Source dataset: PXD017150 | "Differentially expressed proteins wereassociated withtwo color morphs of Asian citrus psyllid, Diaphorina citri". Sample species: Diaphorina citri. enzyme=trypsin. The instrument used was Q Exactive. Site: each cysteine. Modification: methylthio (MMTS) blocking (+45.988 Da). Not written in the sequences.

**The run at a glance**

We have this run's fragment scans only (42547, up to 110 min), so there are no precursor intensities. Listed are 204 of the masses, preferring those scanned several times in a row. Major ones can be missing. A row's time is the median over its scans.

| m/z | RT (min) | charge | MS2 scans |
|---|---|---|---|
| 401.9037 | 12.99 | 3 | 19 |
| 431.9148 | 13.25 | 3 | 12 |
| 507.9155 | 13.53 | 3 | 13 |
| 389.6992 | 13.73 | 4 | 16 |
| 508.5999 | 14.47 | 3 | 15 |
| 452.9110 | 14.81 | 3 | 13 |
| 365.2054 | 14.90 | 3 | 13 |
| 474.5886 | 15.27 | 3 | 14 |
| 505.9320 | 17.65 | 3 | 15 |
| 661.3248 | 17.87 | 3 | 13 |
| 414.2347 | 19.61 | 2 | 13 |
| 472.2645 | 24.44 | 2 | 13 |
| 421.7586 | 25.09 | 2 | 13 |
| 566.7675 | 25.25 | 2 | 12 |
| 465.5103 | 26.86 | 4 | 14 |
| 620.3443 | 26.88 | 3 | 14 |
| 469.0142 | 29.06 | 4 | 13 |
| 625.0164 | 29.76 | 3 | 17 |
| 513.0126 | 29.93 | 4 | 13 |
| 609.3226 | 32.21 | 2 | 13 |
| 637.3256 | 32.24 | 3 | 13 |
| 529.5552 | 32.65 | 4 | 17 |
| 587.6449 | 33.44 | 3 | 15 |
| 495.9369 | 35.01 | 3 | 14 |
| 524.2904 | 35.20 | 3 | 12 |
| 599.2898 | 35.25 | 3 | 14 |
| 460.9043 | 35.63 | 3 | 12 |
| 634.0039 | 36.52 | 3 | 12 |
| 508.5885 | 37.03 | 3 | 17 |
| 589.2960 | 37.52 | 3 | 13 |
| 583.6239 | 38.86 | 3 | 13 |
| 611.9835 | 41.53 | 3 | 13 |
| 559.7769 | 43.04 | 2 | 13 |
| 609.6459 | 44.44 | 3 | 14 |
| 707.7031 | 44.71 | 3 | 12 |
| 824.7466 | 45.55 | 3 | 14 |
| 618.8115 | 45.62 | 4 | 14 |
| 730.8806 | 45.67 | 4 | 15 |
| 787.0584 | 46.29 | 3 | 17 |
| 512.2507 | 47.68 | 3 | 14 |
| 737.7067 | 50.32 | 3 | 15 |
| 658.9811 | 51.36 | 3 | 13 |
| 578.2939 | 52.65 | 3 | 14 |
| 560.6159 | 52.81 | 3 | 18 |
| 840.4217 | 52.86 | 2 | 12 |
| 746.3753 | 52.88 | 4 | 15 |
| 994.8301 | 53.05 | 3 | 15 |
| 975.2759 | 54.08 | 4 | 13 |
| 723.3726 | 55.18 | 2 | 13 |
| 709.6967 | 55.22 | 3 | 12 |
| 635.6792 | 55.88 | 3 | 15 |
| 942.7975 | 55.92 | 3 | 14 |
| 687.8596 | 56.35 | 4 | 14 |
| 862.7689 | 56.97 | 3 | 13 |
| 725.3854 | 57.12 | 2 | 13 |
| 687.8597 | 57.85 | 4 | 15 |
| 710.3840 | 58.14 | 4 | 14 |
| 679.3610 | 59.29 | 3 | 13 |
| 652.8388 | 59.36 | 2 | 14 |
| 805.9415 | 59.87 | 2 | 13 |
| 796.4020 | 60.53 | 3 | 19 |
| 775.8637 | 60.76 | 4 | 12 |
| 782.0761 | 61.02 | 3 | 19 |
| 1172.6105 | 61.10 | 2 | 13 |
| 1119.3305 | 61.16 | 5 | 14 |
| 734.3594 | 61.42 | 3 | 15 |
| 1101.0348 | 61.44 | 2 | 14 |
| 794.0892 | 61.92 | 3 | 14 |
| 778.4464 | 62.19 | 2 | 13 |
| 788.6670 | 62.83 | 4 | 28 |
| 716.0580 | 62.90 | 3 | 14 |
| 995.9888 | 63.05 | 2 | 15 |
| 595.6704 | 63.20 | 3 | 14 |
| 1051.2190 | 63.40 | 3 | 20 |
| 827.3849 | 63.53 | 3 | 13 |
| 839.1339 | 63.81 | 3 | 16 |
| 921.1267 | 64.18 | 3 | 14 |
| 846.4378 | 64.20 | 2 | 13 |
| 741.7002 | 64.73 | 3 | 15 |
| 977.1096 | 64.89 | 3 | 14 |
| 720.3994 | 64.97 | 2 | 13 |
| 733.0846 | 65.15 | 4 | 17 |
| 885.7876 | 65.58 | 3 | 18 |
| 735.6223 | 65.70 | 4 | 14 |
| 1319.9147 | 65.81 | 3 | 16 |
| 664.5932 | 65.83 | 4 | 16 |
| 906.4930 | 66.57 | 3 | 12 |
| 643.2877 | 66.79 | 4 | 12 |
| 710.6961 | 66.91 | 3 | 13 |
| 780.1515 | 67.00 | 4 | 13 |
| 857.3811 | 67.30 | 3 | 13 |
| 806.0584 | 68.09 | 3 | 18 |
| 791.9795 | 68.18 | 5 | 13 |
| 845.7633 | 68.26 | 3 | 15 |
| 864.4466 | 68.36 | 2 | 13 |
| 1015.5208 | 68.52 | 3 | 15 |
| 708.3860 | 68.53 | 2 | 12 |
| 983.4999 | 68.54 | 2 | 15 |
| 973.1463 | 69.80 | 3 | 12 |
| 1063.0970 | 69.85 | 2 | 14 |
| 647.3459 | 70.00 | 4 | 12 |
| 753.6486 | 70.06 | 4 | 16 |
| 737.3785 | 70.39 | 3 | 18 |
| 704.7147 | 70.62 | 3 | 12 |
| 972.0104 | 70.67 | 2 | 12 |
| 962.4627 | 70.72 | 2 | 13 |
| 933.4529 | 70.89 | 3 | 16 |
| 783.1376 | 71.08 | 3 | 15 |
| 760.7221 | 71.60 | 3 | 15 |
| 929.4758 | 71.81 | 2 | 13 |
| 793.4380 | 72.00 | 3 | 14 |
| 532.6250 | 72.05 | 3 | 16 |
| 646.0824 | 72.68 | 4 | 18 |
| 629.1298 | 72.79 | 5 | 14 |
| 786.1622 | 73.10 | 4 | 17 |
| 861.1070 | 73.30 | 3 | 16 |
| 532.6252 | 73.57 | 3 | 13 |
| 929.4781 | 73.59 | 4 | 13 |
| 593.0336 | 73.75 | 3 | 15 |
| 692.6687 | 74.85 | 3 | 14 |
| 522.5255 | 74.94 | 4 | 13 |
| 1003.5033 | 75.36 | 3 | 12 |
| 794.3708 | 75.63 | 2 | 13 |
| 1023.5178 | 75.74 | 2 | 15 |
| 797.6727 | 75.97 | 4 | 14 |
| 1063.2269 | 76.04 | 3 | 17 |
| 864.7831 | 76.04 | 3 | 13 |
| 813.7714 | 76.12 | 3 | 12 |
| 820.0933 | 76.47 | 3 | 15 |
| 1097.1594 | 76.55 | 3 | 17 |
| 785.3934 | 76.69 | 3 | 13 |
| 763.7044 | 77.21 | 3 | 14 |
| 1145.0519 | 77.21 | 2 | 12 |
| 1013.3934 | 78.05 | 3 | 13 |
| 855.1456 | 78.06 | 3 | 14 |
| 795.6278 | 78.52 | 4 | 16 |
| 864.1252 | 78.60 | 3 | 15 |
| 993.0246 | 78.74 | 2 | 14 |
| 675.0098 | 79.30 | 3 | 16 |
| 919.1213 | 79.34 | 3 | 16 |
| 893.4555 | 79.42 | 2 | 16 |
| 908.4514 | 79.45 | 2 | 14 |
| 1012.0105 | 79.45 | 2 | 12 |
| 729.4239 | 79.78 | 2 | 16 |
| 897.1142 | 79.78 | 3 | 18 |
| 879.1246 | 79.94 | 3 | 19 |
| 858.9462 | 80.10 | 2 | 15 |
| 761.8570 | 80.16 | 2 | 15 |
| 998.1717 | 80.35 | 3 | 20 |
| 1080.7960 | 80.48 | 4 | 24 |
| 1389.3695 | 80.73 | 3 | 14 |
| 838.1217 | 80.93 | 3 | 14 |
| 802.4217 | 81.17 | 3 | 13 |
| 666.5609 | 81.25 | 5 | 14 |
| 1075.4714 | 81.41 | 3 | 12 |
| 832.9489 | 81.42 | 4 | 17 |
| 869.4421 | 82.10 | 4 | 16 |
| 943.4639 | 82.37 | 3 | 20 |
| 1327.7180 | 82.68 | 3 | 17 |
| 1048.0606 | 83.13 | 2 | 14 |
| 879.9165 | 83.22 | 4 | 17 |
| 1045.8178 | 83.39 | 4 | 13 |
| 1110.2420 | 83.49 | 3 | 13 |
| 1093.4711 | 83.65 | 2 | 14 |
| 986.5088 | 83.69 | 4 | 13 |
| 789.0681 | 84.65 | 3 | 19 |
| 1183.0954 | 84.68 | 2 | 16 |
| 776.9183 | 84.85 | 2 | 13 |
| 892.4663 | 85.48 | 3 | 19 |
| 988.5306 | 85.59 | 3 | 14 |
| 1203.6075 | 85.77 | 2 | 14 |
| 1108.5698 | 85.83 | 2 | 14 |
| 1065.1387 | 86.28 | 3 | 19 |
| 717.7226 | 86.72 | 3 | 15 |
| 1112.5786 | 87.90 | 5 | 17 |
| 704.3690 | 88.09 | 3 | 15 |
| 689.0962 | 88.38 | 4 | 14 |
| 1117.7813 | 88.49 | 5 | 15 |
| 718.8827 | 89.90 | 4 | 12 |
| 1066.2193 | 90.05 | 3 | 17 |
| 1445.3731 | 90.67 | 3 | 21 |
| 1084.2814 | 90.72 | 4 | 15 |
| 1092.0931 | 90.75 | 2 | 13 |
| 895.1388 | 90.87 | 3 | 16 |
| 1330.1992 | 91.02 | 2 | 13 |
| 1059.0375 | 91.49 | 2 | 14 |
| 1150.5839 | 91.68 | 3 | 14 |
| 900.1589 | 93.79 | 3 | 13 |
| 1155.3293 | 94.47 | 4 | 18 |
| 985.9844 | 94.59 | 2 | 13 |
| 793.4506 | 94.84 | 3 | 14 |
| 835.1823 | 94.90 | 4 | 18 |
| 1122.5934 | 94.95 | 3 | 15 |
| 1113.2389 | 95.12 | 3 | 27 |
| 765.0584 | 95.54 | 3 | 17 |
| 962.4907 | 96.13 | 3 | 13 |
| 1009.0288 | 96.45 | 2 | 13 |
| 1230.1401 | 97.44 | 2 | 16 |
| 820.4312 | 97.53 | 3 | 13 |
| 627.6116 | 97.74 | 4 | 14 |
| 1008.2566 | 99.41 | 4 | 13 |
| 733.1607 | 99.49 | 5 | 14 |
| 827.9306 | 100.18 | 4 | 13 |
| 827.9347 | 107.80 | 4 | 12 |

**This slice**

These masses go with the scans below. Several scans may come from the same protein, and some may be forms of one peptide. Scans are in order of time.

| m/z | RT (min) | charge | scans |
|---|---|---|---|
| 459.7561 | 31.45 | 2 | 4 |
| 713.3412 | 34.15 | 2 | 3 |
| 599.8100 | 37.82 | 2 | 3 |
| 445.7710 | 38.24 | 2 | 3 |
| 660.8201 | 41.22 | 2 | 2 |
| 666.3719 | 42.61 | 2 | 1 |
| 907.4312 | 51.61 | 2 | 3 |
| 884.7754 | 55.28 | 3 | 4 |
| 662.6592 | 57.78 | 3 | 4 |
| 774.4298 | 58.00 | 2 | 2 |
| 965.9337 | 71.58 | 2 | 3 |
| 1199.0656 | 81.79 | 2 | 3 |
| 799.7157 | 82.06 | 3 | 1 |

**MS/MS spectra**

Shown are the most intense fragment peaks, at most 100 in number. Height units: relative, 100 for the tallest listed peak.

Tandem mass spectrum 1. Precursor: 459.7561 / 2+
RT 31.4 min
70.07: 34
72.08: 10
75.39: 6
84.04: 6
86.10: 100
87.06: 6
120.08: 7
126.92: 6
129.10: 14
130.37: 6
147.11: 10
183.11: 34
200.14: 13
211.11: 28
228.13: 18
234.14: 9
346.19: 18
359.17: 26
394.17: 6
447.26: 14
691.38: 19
Assigned peaks: 147.11 is y(1), 234.14 is y(2), 447.26 is y(4), 691.38 is y(6), 346.19 is y(6) 2+, 228.13 is b(2), 129.10 is y(1)-H2O, 211.11 is b(2)-NH3, 200.14 is a(2), 359.17 is int(NPF), 70.07 is imm. P, 72.08 is imm. V, 86.10 is imm. L/I, 87.06 is imm. N, 120.08 is imm. F
Likeliest peptide: LNPFNVSK, moderate, 75%

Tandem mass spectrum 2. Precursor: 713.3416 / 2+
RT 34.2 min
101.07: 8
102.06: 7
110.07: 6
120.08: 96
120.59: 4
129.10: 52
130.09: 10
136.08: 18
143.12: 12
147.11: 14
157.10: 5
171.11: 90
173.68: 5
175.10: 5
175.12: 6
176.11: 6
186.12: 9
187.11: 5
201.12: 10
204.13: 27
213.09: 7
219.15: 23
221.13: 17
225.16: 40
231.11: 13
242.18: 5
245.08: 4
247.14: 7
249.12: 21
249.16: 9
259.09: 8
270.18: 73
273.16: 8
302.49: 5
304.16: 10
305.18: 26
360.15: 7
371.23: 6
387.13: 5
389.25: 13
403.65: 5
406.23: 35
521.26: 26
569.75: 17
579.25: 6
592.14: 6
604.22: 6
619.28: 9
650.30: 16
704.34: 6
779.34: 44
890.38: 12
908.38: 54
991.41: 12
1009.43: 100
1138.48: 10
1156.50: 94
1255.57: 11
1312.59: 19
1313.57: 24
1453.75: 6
Assigned peaks: 147.11 is y(1), 204.13 is y(2), 305.18 is y(3), 406.23 is y(4), 521.26 is y(5), 650.30 is y(6), 779.34 is y(7), 908.38 is y(8), 1009.43 is y(9), 1156.50 is y(10), 1255.57 is y(11), 1312.59 is y(12), 171.11 is b(2), 270.18 is b(3), 129.10 is y(1)-H2O, 130.09 is y(1)-NH3, 186.12 is y(2)-H2O, 187.11 is y(2)-NH3, 890.38 is y(8)-H2O, 991.41 is y(9)-H2O, 1138.48 is y(10)-H2O, 569.75 is y(10)-H2O 2+, 619.28 is y(11)-H2O 2+, 143.12 is a(2), 242.18 is a(3), 704.34 is p-H2O 2+, 157.10 is int(GV), 219.15 is int(VF-CO), 221.13 is int(FT-CO), 231.11 is int(FT-H2O), 245.08 is int(ED), 247.14 is int(VF), 249.12 is int(FT), 259.09 is int(EE), 304.16 is int(GVF), 102.06 is imm. E, 120.08 is imm. F
Likeliest peptide: IGVFTEEEDTTGK, very strong, 99%

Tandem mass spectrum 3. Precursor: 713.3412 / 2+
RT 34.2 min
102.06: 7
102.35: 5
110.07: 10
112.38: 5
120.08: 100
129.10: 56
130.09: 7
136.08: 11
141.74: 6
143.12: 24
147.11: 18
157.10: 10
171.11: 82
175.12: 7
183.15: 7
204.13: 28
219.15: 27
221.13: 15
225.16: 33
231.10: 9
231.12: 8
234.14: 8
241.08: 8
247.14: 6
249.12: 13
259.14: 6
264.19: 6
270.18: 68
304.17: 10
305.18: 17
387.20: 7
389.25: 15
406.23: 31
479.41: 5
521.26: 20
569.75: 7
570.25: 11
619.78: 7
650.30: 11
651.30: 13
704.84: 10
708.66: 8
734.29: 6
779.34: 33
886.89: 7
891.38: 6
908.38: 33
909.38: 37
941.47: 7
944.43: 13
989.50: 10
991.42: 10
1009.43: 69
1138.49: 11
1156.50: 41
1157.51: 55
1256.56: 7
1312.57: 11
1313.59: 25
Same precursor as scan 2 and at about the same time. Shared peaks include scan 2's y(3), y(4), y(5), y(6), y(7), y(8), y(9) and y(10).
Assigned peaks: 147.11 is y(1), 204.13 is y(2), 305.18 is y(3), 406.23 is y(4), 521.26 is y(5), 650.30 is y(6), 779.34 is y(7), 908.38 is y(8), 1009.43 is y(9), 1156.50 is y(10), 171.11 is b(2), 270.18 is b(3), 129.10 is y(1)-H2O, 130.09 is y(1)-NH3, 991.42 is y(9)-H2O, 1138.49 is y(10)-H2O, 569.75 is y(10)-H2O 2+, 619.78 is y(11)-NH3 2+, 143.12 is a(2), 157.10 is int(GV), 219.15 is int(VF-CO), 221.13 is int(FT-CO), 231.10 is int(TE), 247.14 is int(VF), 249.12 is int(FT), 304.17 is int(GVF), 102.06 is imm. E, 120.08 is imm. F, 909.38 is y(8) isotope, 1157.51 is y(10) isotope
Likeliest peptide: IGVFTEEEDTTGK, very strong, 99%

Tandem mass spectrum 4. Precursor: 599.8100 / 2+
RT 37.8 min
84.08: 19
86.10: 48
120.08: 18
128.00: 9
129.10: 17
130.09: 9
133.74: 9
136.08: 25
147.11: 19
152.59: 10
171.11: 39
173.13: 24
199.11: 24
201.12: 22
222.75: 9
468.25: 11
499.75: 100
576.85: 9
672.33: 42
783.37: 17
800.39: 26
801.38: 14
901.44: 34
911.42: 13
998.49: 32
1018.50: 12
Assigned peaks: 147.11 is y(1), 468.25 is y(4), 672.33 is y(6), 800.39 is y(7), 901.44 is y(8), 998.49 is y(9), 499.75 is y(9) 2+, 201.12 is b(2), 129.10 is y(1)-H2O, 130.09 is y(1)-NH3, 783.37 is y(7)-NH3, 801.38 is b(8)-NH3, 173.13 is a(2), 171.11 is int(PT-CO), 199.11 is int(PT), 84.08 is imm. K-NH3, 86.10 is imm. L/I, 120.08 is imm. F
Likeliest peptide: LSPTQGFSSFK, very strong, 99%

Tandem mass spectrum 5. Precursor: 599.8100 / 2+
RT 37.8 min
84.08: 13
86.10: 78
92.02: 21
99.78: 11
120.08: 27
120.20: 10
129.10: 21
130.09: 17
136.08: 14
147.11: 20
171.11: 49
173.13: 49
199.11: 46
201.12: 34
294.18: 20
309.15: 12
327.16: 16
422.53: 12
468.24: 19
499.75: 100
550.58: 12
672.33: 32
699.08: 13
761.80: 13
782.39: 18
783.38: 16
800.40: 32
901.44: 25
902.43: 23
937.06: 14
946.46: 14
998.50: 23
Same precursor as scan 4 and at about the same time. The peaks in common include that scan's b(2), y(1), y(4), y(6), y(7), y(8), y(9) and y(9) 2+.
Assigned peaks: 147.11 is y(1), 294.18 is y(2), 468.24 is y(4), 672.33 is y(6), 800.40 is y(7), 901.44 is y(8), 998.50 is y(9), 499.75 is y(9) 2+, 201.12 is b(2), 129.10 is y(1)-H2O, 130.09 is y(1)-NH3, 782.39 is y(7)-H2O, 173.13 is a(2), 171.11 is int(PT-CO), 199.11 is int(PT), 309.15 is int(PTQ-H2O), 327.16 is int(PTQ), 84.08 is imm. K-NH3, 86.10 is imm. L/I, 120.08 is imm. F
Likeliest peptide: LSPTQGFSSFK, very strong, 99%

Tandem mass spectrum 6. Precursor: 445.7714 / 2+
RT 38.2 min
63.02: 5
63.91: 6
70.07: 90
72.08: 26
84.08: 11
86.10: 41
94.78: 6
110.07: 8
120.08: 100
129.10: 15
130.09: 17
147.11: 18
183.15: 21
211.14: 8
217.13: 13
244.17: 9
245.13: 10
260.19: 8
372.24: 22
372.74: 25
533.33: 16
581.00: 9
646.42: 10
Assigned peaks: 147.11 is y(1), 260.19 is y(2), 533.33 is y(5), 646.42 is y(6), 372.24 is y(7) 2+, 245.13 is b(2), 129.10 is y(1)-H2O, 130.09 is y(1)-NH3, 217.13 is a(2), 183.15 is int(PL-CO), 211.14 is int(PL), 70.07 is imm. P, 84.08 is imm. K-NH3, 86.10 is imm. L/I, 120.08 is imm. F
Likeliest peptide: FPLTATLK, very strong, 99%

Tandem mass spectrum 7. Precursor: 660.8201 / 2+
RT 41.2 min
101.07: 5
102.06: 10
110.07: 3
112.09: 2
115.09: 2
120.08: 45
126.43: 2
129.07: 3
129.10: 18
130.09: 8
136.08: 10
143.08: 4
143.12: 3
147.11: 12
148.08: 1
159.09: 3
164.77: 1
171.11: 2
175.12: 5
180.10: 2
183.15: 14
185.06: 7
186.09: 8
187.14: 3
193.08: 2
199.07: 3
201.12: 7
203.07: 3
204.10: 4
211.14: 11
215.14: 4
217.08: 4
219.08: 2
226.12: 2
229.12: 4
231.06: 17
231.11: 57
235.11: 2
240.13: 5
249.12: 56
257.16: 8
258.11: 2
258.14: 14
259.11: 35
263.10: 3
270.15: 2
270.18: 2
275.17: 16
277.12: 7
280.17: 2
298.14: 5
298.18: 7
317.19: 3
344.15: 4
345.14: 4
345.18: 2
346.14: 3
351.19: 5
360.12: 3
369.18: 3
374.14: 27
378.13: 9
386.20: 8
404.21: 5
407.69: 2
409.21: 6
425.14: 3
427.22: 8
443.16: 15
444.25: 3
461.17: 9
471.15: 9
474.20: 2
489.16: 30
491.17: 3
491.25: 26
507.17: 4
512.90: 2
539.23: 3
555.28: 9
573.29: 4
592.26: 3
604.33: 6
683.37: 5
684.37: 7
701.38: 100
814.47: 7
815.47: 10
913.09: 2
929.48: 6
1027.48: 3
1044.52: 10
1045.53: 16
Assigned peaks: 147.11 is y(1), 275.17 is y(2), 404.21 is y(3), 491.25 is y(4), 604.33 is y(5), 701.38 is y(6), 351.19 is y(6) 2+, 814.47 is y(7), 929.48 is y(8), 1044.52 is y(9), 277.12 is b(2), 507.17 is b(4), 129.10 is y(1)-H2O, 130.09 is y(1)-NH3, 257.16 is y(2)-H2O, 258.14 is y(2)-NH3, 386.20 is y(3)-H2O, 683.37 is y(6)-H2O, 1027.48 is y(9)-NH3, 259.11 is b(2)-H2O, 374.14 is b(3)-H2O, 489.16 is b(4)-H2O, 102.06 is a(1), 249.12 is a(2), 183.15 is int(LP-CO), 199.07 is int(SE-H2O), 201.12 is int(LS), 203.07 is int(DD-CO), 211.14 is int(LP), 217.08 is int(SE), 229.12 is int(DL), 231.06 is int(DD), 235.11 is int(FD-CO), 258.11 is int(EQ), 263.10 is int(FD), 280.17 is int(PLS-H2O), 298.18 is int(PLS), 344.15 is int(DDL), 378.13 is int(FDD), 427.22 is int(PLSE), 555.28 is int(PLSEQ), 101.07 is imm. Q, 120.08 is imm. F
Likeliest peptide: EFDDLPLSEQK, very strong, 99%

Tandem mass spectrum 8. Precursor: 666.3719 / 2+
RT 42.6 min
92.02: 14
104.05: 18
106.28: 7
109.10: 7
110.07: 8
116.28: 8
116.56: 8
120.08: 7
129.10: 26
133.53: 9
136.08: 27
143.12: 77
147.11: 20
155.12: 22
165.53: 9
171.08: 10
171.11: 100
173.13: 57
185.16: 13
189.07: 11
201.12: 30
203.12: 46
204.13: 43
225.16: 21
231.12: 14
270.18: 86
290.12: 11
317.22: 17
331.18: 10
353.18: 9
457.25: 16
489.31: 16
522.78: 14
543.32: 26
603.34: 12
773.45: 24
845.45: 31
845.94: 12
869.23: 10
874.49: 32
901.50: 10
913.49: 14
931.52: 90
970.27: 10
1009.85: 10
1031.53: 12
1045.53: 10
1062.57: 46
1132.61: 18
Assigned peaks: 147.11 is y(1), 204.13 is y(2), 317.22 is y(3), 489.31 is y(5), 603.34 is y(6), 773.45 is y(8), 874.49 is y(9), 931.52 is y(10), 1062.57 is y(11), 171.11 is b(2), 270.18 is b(3), 129.10 is y(1)-H2O, 457.25 is y(10)-H2O 2+, 1045.53 is y(11)-NH3, 522.78 is y(11)-H2O 2+, 143.12 is a(2), 189.07 is int(MG), 203.12 is int(VM-CO), 231.12 is int(VM), 290.12 is int(MGT), 104.05 is imm. M
Likeliest peptide: GIVMGTGLNTAIGK, very strong, 99%

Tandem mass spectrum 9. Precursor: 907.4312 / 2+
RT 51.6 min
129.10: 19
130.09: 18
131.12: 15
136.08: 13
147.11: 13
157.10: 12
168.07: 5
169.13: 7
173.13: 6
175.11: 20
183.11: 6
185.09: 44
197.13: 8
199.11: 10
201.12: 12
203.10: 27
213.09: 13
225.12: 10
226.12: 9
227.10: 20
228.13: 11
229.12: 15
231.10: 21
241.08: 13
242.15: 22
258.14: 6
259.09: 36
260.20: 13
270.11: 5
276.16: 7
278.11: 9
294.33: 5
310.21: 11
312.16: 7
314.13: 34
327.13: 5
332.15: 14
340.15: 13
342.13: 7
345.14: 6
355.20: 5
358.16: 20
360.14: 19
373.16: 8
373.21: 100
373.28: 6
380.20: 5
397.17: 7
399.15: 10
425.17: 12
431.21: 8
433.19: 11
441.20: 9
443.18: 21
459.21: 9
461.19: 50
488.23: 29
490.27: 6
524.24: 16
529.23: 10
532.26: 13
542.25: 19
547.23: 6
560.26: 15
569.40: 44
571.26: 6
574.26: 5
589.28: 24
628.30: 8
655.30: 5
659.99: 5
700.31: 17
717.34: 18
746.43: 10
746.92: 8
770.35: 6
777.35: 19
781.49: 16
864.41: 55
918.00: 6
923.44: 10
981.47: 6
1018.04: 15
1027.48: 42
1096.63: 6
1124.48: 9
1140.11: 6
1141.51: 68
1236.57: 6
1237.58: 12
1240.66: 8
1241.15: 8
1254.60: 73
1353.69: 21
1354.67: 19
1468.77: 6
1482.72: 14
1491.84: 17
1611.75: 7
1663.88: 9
Assigned peaks: 147.11 is y(1), 276.16 is y(2), 373.21 is y(3), 488.23 is y(4), 589.28 is y(5), 717.34 is y(6), 864.41 is y(7), 1027.48 is y(8), 1141.51 is y(9), 571.26 is y(9) 2+, 1254.60 is y(10), 1353.69 is y(11), 1482.72 is y(12), 1611.75 is y(13), 203.10 is b(2), 332.15 is b(3), 461.19 is b(4), 560.26 is b(5), 129.10 is y(1)-H2O, 130.09 is y(1)-NH3, 258.14 is y(2)-H2O, 355.20 is y(3)-H2O, 700.31 is y(6)-NH3, 1124.48 is y(9)-NH3, 1236.57 is y(10)-H2O, 1237.58 is y(10)-NH3, 185.09 is b(2)-H2O, 314.13 is b(3)-H2O, 443.18 is b(4)-H2O, 542.25 is b(5)-H2O, 770.35 is b(7)-NH3, 175.11 is a(2), 433.19 is a(4), 532.26 is a(5), 199.11 is int(PE-CO), 201.12 is int(EV-CO), 213.09 is int(DP), 227.10 is int(PE), 228.13 is int(LN), 229.12 is int(EV), 231.10 is int(TE), 241.08 is int(EE-H2O), 259.09 is int(EE), 278.11 is int(NY), 327.13 is int(QTD-H2O), 340.15 is int(EEV-H2O), 342.13 is int(DPE), 345.14 is int(QTD), 358.16 is int(EEV), 360.14 is int(TEE), 459.21 is int(TEEV), 490.27 is int(VLNY), 136.08 is imm. Y
Likeliest peptide: TTEEVLNYFQTDPEK, very strong, 99%

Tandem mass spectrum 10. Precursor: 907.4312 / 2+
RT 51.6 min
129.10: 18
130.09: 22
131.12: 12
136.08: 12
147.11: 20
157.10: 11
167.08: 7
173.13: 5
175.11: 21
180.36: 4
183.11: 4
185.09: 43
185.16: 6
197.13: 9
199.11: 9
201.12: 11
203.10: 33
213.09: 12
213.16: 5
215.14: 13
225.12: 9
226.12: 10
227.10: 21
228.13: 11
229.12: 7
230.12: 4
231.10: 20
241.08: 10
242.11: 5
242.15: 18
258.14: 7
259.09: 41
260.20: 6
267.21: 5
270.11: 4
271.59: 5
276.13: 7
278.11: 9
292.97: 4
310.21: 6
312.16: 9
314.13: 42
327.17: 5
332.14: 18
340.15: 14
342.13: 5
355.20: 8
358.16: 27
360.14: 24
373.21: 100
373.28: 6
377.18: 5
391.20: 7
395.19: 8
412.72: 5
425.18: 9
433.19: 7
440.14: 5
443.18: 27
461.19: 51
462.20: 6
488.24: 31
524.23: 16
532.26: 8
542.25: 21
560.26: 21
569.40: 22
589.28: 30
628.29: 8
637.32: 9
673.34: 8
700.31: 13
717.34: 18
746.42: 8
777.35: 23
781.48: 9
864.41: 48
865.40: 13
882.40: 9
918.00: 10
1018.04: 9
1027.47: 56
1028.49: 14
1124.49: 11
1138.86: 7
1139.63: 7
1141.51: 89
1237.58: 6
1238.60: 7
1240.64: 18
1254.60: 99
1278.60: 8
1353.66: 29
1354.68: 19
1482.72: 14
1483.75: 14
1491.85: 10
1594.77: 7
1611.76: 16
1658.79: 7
Same precursor as scan 9 and at about the same time. The peaks in common include scan 9's y(6), y(7), y(8), y(9), y(10), y(11), y(12) and y(13).
Assigned peaks: 147.11 is y(1), 373.21 is y(3), 488.24 is y(4), 589.28 is y(5), 717.34 is y(6), 864.41 is y(7), 1027.47 is y(8), 1141.51 is y(9), 1254.60 is y(10), 1353.66 is y(11), 1482.72 is y(12), 1611.76 is y(13), 203.10 is b(2), 332.14 is b(3), 461.19 is b(4), 560.26 is b(5), 673.34 is b(6), 129.10 is y(1)-H2O, 130.09 is y(1)-NH3, 258.14 is y(2)-H2O, 355.20 is y(3)-H2O, 700.31 is y(6)-NH3, 1124.49 is y(9)-NH3, 1237.58 is y(10)-NH3, 185.09 is b(2)-H2O, 314.13 is b(3)-H2O, 443.18 is b(4)-H2O, 542.25 is b(5)-H2O, 175.11 is a(2), 433.19 is a(4), 532.26 is a(5), 185.16 is int(VL-CO), 199.11 is int(PE-CO), 201.12 is int(EV-CO), 213.09 is int(DP), 213.16 is int(VL), 227.10 is int(PE), 228.13 is int(LN), 229.12 is int(EV), 230.12 is int(QT), 231.10 is int(TE), 241.08 is int(EE-H2O), 259.09 is int(EE), 276.13 is int(FQ), 278.11 is int(NY), 340.15 is int(EEV-H2O), 342.13 is int(DPE), 358.16 is int(EEV), 360.14 is int(TEE), 377.18 is int(FQT), 391.20 is int(LNY), 136.08 is imm. Y
Likeliest peptide: TTEEVLNYFQTDPEK, very strong, 99%

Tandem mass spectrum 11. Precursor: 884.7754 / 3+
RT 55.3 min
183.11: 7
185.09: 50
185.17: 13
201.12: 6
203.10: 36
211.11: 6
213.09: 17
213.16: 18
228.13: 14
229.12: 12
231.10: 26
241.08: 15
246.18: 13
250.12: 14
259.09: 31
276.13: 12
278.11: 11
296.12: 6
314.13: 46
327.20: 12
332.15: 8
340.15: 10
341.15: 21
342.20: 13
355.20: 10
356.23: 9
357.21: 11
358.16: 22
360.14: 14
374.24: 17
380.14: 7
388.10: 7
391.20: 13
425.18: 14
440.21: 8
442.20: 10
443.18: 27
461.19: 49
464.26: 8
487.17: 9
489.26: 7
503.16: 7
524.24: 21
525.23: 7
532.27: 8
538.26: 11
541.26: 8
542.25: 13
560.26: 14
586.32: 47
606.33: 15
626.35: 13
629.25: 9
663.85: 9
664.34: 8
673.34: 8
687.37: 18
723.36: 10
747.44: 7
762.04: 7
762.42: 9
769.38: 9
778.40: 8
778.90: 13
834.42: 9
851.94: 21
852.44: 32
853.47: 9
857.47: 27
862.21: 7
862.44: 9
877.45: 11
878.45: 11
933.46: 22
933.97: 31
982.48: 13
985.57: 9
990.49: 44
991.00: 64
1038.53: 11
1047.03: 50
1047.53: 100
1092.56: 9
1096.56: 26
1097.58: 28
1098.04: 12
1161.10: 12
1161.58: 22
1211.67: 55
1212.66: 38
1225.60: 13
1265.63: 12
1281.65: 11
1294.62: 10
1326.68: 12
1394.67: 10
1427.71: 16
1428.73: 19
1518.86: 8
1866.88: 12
Relative to scan 9, this peptide measures about 838.46 Da heavier. Recurring here: that scan's b(2), b(3), b(4) and b(5). Shifted by that mass, divided by the ion's charge: that scan's y(1) to 985.57 (y(9) here), y(3) to 1211.67 (y(11) here), y(4) to 1326.68 (y(12) here), y(5) to 1427.71 (y(13) here), y(9) 2+ to 990.49 (y(17) 2+ here).
Assigned peaks: 246.18 is y(2), 374.24 is y(3), 489.26 is y(4), 586.32 is y(5), 687.37 is y(6), 857.47 is y(8), 985.57 is y(9), 1211.67 is y(11), 606.33 is y(11) 2+, 1326.68 is y(12), 663.85 is y(12) 2+, 1427.71 is y(13), 778.40 is y(14) 2+, 851.94 is y(15) 2+, 933.46 is y(16) 2+, 990.49 is y(17) 2+, 1047.03 is y(18) 2+, 1096.56 is y(19) 2+, 1161.10 is y(20) 2+, 1225.60 is y(21) 2+, 203.10 is b(2), 332.15 is b(3), 461.19 is b(4), 560.26 is b(5), 673.34 is b(6), 356.23 is y(3)-H2O, 357.21 is y(3)-NH3, 1097.58 is y(10)-NH3, 1038.53 is y(18)-NH3 2+, 185.09 is b(2)-H2O, 314.13 is b(3)-H2O, 443.18 is b(4)-H2O, 542.25 is b(5)-H2O, 769.38 is b(7)-H2O, 185.17 is int(VL-CO), 201.12 is int(EV-CO), 211.11 is int(EV-H2O), 213.09 is int(DP), 213.16 is int(VL), 228.13 is int(LN), 229.12 is int(EV), 231.10 is int(TE), 241.08 is int(EE-H2O), 250.12 is int(NY-CO), 259.09 is int(EE), 276.13 is int(FQ), 278.11 is int(NY), 327.20 is int(VLN), 340.15 is int(EEV-H2O), 341.15 is int(PDQ), 342.20 is int(EVL), 355.20 is int(PEK), 358.16 is int(EEV), 360.14 is int(TEE), 391.20 is int(LNY), 425.18 is int(NYF), 440.21 is int(PDQV), 538.26 is int(LNYF), 626.35 is int(PEKGLT), 778.90 is y(14) 2+ isotope, 852.44 is y(15) 2+ isotope, 933.97 is y(16) 2+ isotope, 991.00 is y(17) 2+ isotope, 1047.53 is y(18) 2+ isotope
Likeliest peptide: TTEEVLNYFQTDPEKGLTPDQVK, very strong, 99%

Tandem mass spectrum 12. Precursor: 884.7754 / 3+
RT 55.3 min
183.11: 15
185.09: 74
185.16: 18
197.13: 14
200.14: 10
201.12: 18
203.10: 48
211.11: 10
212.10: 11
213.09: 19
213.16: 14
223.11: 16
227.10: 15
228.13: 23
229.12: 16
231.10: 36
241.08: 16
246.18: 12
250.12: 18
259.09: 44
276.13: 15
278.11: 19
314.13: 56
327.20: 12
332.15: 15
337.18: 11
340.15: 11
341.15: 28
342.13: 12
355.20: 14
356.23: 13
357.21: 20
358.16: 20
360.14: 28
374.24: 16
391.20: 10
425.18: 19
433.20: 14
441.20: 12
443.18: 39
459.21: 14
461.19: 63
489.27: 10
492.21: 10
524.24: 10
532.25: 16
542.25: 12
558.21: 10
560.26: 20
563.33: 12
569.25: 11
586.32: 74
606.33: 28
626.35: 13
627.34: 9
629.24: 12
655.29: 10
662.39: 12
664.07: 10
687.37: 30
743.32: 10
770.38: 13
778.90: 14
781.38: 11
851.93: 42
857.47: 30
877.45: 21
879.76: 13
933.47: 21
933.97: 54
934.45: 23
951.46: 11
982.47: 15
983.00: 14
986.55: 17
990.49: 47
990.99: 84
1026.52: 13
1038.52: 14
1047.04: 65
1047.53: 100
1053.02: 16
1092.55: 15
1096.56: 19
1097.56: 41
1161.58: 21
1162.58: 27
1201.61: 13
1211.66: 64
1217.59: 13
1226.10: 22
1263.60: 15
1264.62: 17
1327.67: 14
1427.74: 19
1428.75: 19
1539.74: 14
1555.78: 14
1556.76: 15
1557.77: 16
Same precursor as scan 11 and at about the same time. The peaks in common include that scan's y(11), y(11) 2+, y(13), y(15) 2+, y(16) 2+, y(17) 2+, y(18) 2+ and y(19) 2+.
Assigned peaks: 246.18 is y(2), 374.24 is y(3), 489.27 is y(4), 586.32 is y(5), 687.37 is y(6), 857.47 is y(8), 1211.66 is y(11), 606.33 is y(11) 2+, 1427.74 is y(13), 1555.78 is y(14), 851.93 is y(15) 2+, 933.47 is y(16) 2+, 990.49 is y(17) 2+, 1047.04 is y(18) 2+, 1096.56 is y(19) 2+, 203.10 is b(2), 332.15 is b(3), 461.19 is b(4), 560.26 is b(5), 356.23 is y(3)-H2O, 357.21 is y(3)-NH3, 1038.52 is y(18)-NH3 2+, 185.09 is b(2)-H2O, 314.13 is b(3)-H2O, 443.18 is b(4)-H2O, 542.25 is b(5)-H2O, 327.20 is int(VLN), 340.15 is int(EEV-H2O), 341.15 is int(PDQ), 355.20 is int(PEK), 358.16 is int(EEV), 360.14 is int(TEE), 391.20 is int(LNY), 425.18 is int(NYF), 459.21 is int(TEEV), 492.21 is int(FQTD), 626.35 is int(PEKGLT), 1047.53 is y(18) 2+ isotope, 1428.75 is y(13) isotope
Likeliest peptide: TTEEVLNYFQTDPEKGLTPDQVK, very strong, 99%

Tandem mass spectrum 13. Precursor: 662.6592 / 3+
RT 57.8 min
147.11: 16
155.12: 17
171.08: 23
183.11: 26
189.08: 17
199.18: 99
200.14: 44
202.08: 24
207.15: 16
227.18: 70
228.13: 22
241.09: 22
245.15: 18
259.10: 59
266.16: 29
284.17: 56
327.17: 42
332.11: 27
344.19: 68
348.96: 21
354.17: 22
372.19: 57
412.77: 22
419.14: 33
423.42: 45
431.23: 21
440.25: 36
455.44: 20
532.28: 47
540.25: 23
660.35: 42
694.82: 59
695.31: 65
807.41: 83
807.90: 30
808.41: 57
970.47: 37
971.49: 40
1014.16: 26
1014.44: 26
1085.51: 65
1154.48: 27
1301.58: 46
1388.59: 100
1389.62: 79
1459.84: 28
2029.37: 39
Assigned peaks: 147.11 is y(1), 284.17 is y(2), 532.28 is y(4), 660.35 is y(5), 807.41 is y(6), 970.47 is y(7), 1085.51 is y(8), 1301.58 is y(10), 1388.59 is y(11), 694.82 is y(11) 2+, 807.90 is y(13) 2+, 259.10 is b(3), 372.19 is b(4), 266.16 is y(2)-H2O, 241.09 is b(3)-H2O, 354.17 is b(4)-H2O, 344.19 is a(4), 332.11 is int(TDD), 419.14 is int(STDD)
Likeliest peptide: GSNILISTDDYFQTFHK, very strong, 99%

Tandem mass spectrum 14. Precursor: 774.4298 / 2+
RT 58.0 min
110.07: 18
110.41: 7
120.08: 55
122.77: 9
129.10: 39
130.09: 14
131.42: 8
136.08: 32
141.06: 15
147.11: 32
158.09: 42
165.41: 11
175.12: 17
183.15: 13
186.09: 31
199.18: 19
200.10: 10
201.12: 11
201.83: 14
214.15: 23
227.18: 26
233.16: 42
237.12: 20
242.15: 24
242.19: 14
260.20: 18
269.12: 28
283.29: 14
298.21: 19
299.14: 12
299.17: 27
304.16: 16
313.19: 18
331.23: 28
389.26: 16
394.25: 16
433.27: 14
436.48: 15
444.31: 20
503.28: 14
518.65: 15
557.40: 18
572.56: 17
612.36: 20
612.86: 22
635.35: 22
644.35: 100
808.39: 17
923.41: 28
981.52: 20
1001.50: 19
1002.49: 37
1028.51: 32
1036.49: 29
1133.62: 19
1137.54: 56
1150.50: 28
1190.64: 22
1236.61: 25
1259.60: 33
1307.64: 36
Assigned peaks: 147.11 is y(1), 260.20 is y(2), 331.23 is y(3), 444.31 is y(4), 557.40 is y(5), 1133.62 is y(10), 1190.64 is y(11), 644.35 is y(12) 2+, 129.10 is y(1)-H2O, 130.09 is y(1)-NH3, 242.19 is y(2)-H2O, 612.36 is y(12)-CH4SO 2+, 635.35 is y(12)-H2O 2+, 233.16 is a(2), 298.21 is int(IIA), 120.08 is imm. F, 612.86 is y(12)-CH4SO 2+ isotope
Likeliest peptide: FLPGSNDM(ox)IIIALK, very strong, 99%
Looks chimeric with: QLAVTLDQCAIATR, 2+, precursor 774.90. Ions: 175.12 is y(1), 242.15 is b(2), 313.19 is b(3), 1036.49 is y(9), 1137.54 is y(10), 1236.61 is y(11), 1307.64 is y(12)

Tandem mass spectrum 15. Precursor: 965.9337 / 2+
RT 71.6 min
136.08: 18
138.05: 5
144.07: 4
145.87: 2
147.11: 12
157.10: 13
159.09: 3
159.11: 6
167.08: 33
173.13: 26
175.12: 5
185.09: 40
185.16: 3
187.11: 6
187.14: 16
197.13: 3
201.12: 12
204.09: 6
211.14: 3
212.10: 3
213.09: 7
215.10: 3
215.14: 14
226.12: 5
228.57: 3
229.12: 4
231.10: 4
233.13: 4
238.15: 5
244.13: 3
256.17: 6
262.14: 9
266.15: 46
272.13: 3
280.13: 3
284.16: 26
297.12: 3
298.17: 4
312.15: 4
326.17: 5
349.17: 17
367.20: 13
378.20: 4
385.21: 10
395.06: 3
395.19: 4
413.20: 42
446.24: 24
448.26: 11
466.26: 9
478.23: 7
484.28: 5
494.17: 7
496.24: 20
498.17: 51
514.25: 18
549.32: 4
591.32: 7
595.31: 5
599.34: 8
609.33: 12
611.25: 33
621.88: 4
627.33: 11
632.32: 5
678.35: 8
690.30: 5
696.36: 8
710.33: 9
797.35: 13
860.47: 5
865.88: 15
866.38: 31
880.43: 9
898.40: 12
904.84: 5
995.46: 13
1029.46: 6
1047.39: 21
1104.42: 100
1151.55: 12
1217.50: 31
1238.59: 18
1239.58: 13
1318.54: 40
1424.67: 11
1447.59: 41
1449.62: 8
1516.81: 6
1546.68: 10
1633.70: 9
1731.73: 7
Assigned peaks: 147.11 is y(1), 262.14 is y(2), 349.17 is y(3), 498.17 is y(4), 611.25 is y(5), 710.33 is y(6), 797.35 is y(7), 898.40 is y(8), 1047.39 is y(9), 1104.42 is y(10), 1217.50 is y(11), 1318.54 is y(12), 1447.59 is y(13), 1546.68 is y(14), 1633.70 is y(15), 865.88 is y(16) 2+, 201.12 is b(2), 298.17 is b(3), 385.21 is b(4), 484.28 is b(5), 244.13 is y(2)-H2O, 367.20 is b(4)-H2O, 466.26 is b(5)-H2O, 595.31 is b(6)-H2O, 696.36 is b(7)-H2O, 173.13 is a(2), 157.10 is int(PS-CO), 159.11 is int(SV-CO), 167.08 is int(PS-H2O), 185.09 is int(PS), 187.11 is int(SV), 187.14 is int(TL-CO), 197.13 is int(TL-H2O), 211.14 is int(LP), 213.09 is int(ET-H2O), 215.14 is int(TL), 229.12 is int(VE), 231.10 is int(ET), 266.15 is int(PSV-H2O), 284.16 is int(PSV), 413.20 is int(PSVE), 514.25 is int(PSVET), 627.33 is int(PSVETL)
Likeliest peptide: SLPSVETLGCTSVICSDK, very strong, 99%

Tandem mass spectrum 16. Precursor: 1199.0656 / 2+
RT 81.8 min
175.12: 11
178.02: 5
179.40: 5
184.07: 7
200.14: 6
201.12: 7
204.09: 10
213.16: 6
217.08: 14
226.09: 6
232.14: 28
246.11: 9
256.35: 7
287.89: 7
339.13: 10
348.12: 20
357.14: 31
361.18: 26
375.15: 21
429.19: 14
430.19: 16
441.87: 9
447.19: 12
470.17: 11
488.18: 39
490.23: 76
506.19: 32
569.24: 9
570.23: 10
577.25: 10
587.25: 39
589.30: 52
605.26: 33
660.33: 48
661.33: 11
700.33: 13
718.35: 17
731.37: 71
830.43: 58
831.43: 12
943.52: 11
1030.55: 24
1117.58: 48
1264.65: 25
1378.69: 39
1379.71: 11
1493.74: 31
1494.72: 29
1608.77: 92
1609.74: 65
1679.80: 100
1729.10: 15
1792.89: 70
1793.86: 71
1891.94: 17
Assigned peaks: 175.12 is y(1), 232.14 is y(2), 361.18 is y(3), 490.23 is y(4), 589.30 is y(5), 660.33 is y(6), 731.37 is y(7), 830.43 is y(8), 943.52 is y(9), 1030.55 is y(10), 1117.58 is y(11), 1264.65 is y(12), 1378.69 is y(13), 1493.74 is y(14), 1608.77 is y(15), 1679.80 is y(16), 1792.89 is y(17), 1891.94 is y(18), 246.11 is b(3), 375.15 is b(4), 506.19 is b(5), 605.26 is b(6), 718.35 is b(7), 357.14 is b(4)-H2O, 488.18 is b(5)-H2O, 587.25 is b(6)-H2O, 700.33 is b(7)-H2O, 201.12 is int(SI), 213.16 is int(VL), 217.08 is int(SE), 348.12 is int(SEM)
Likeliest peptide: SASEMVLADDNFSSIVAAVEEGR, very strong, 99%

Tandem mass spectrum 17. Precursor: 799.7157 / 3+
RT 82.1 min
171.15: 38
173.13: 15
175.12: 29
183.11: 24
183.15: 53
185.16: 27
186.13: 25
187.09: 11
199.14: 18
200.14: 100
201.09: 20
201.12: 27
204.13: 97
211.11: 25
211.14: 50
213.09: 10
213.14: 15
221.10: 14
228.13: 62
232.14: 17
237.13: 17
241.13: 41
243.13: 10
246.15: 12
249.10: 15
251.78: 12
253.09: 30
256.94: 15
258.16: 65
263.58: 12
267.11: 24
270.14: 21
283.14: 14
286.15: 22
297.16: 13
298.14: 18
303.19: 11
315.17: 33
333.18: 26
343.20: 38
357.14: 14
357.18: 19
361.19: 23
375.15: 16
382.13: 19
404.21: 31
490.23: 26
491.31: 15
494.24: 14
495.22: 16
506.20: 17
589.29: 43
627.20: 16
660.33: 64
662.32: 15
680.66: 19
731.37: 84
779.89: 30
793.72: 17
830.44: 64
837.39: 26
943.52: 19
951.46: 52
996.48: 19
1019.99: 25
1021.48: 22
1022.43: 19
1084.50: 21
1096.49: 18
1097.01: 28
The same neutral mass as scan 16, at another charge and at about the same time. Recurring here: that scan's y(2), y(3), y(4), y(5), y(6), y(7), y(8) and y(9).
Assigned peaks: 175.12 is y(1), 232.14 is y(2), 361.19 is y(3), 490.23 is y(4), 589.29 is y(5), 660.33 is y(6), 731.37 is y(7), 830.44 is y(8), 943.52 is y(9), 375.15 is b(4), 506.20 is b(5), 357.18 is y(7)-H2O 2+, 357.14 is b(4)-H2O, 793.72 is p-H2O 3+
Likeliest peptide: SASEMVLADDNFSSIVAAVEEGR, very strong, 99%

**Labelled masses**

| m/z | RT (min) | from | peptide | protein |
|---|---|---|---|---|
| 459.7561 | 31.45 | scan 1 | LNPFNVSK (uncertain) | Calcium-transporting ATPase sarcoplasmic/endoplasmic reticulum type (A0A3Q0J8X5), if the peptide is right |
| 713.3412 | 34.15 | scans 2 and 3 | IGVFTEEEDTTGK | Calcium-transporting ATPase sarcoplasmic/endoplasmic reticulum type (A0A3Q0J8X5) |
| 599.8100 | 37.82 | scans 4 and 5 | LSPTQGFSSFK | Apyrase-like (A0A1S3DS04) |
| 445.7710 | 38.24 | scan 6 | FPLTATLK | Calcium-transporting ATPase sarcoplasmic/endoplasmic reticulum type (A0A3Q0J8X5) |
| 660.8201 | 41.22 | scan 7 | EFDDLPLSEQK | Calcium-transporting ATPase sarcoplasmic/endoplasmic reticulum type (A0A3Q0J8X5) |
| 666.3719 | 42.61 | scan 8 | GIVMGTGLNTAIGK | Calcium-transporting ATPase sarcoplasmic/endoplasmic reticulum type (A0A3Q0J8X5) |
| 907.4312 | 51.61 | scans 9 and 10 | TTEEVLNYFQTDPEK | Calcium-transporting ATPase sarcoplasmic/endoplasmic reticulum type (A0A3Q0J8X5) |
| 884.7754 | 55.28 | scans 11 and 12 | TTEEVLNYFQTDPEKGLTPDQVK | Calcium-transporting ATPase sarcoplasmic/endoplasmic reticulum type (A0A3Q0J8X5) |
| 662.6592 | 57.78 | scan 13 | GSNILISTDDYFQTFHK | Apyrase-like (A0A1S3DS04) |
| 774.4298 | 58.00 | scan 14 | FLPGSNDM(ox)IIIALK | Apyrase-like (A0A1S3DS04) |
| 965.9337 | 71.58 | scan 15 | SLPSVETLGCTSVICSDK | Calcium-transporting ATPase sarcoplasmic/endoplasmic reticulum type (A0A3Q0J8X5) |
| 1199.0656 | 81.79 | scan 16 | SASEMVLADDNFSSIVAAVEEGR | Calcium-transporting ATPase sarcoplasmic/endoplasmic reticulum type (A0A3Q0J8X5) |
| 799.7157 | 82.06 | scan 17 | SASEMVLADDNFSSIVAAVEEGR | Calcium-transporting ATPase sarcoplasmic/endoplasmic reticulum type (A0A3Q0J8X5) |

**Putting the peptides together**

- Scans 2, 3, 6, 7, 8, 9, 10, 11, 12, 15, 16 and 17: 8 peptides of Calcium-transporting ATPase sarcoplasmic/endoplasmic reticulum type (LOC103514384, A0A3Q0J8X5). These scans cover residues 8-30, 241-254, 355-372, 556-563, 660-672, 716-738 and 1015-1025 of its 1104 residues. Scan 1 may belong here too.
- Scans 4, 5, 13 and 14: 3 peptides of Apyrase-like (LOC103522838, A0A1S3DS04). These scans cover residues 218-234 and 240-264 of its 351 residues.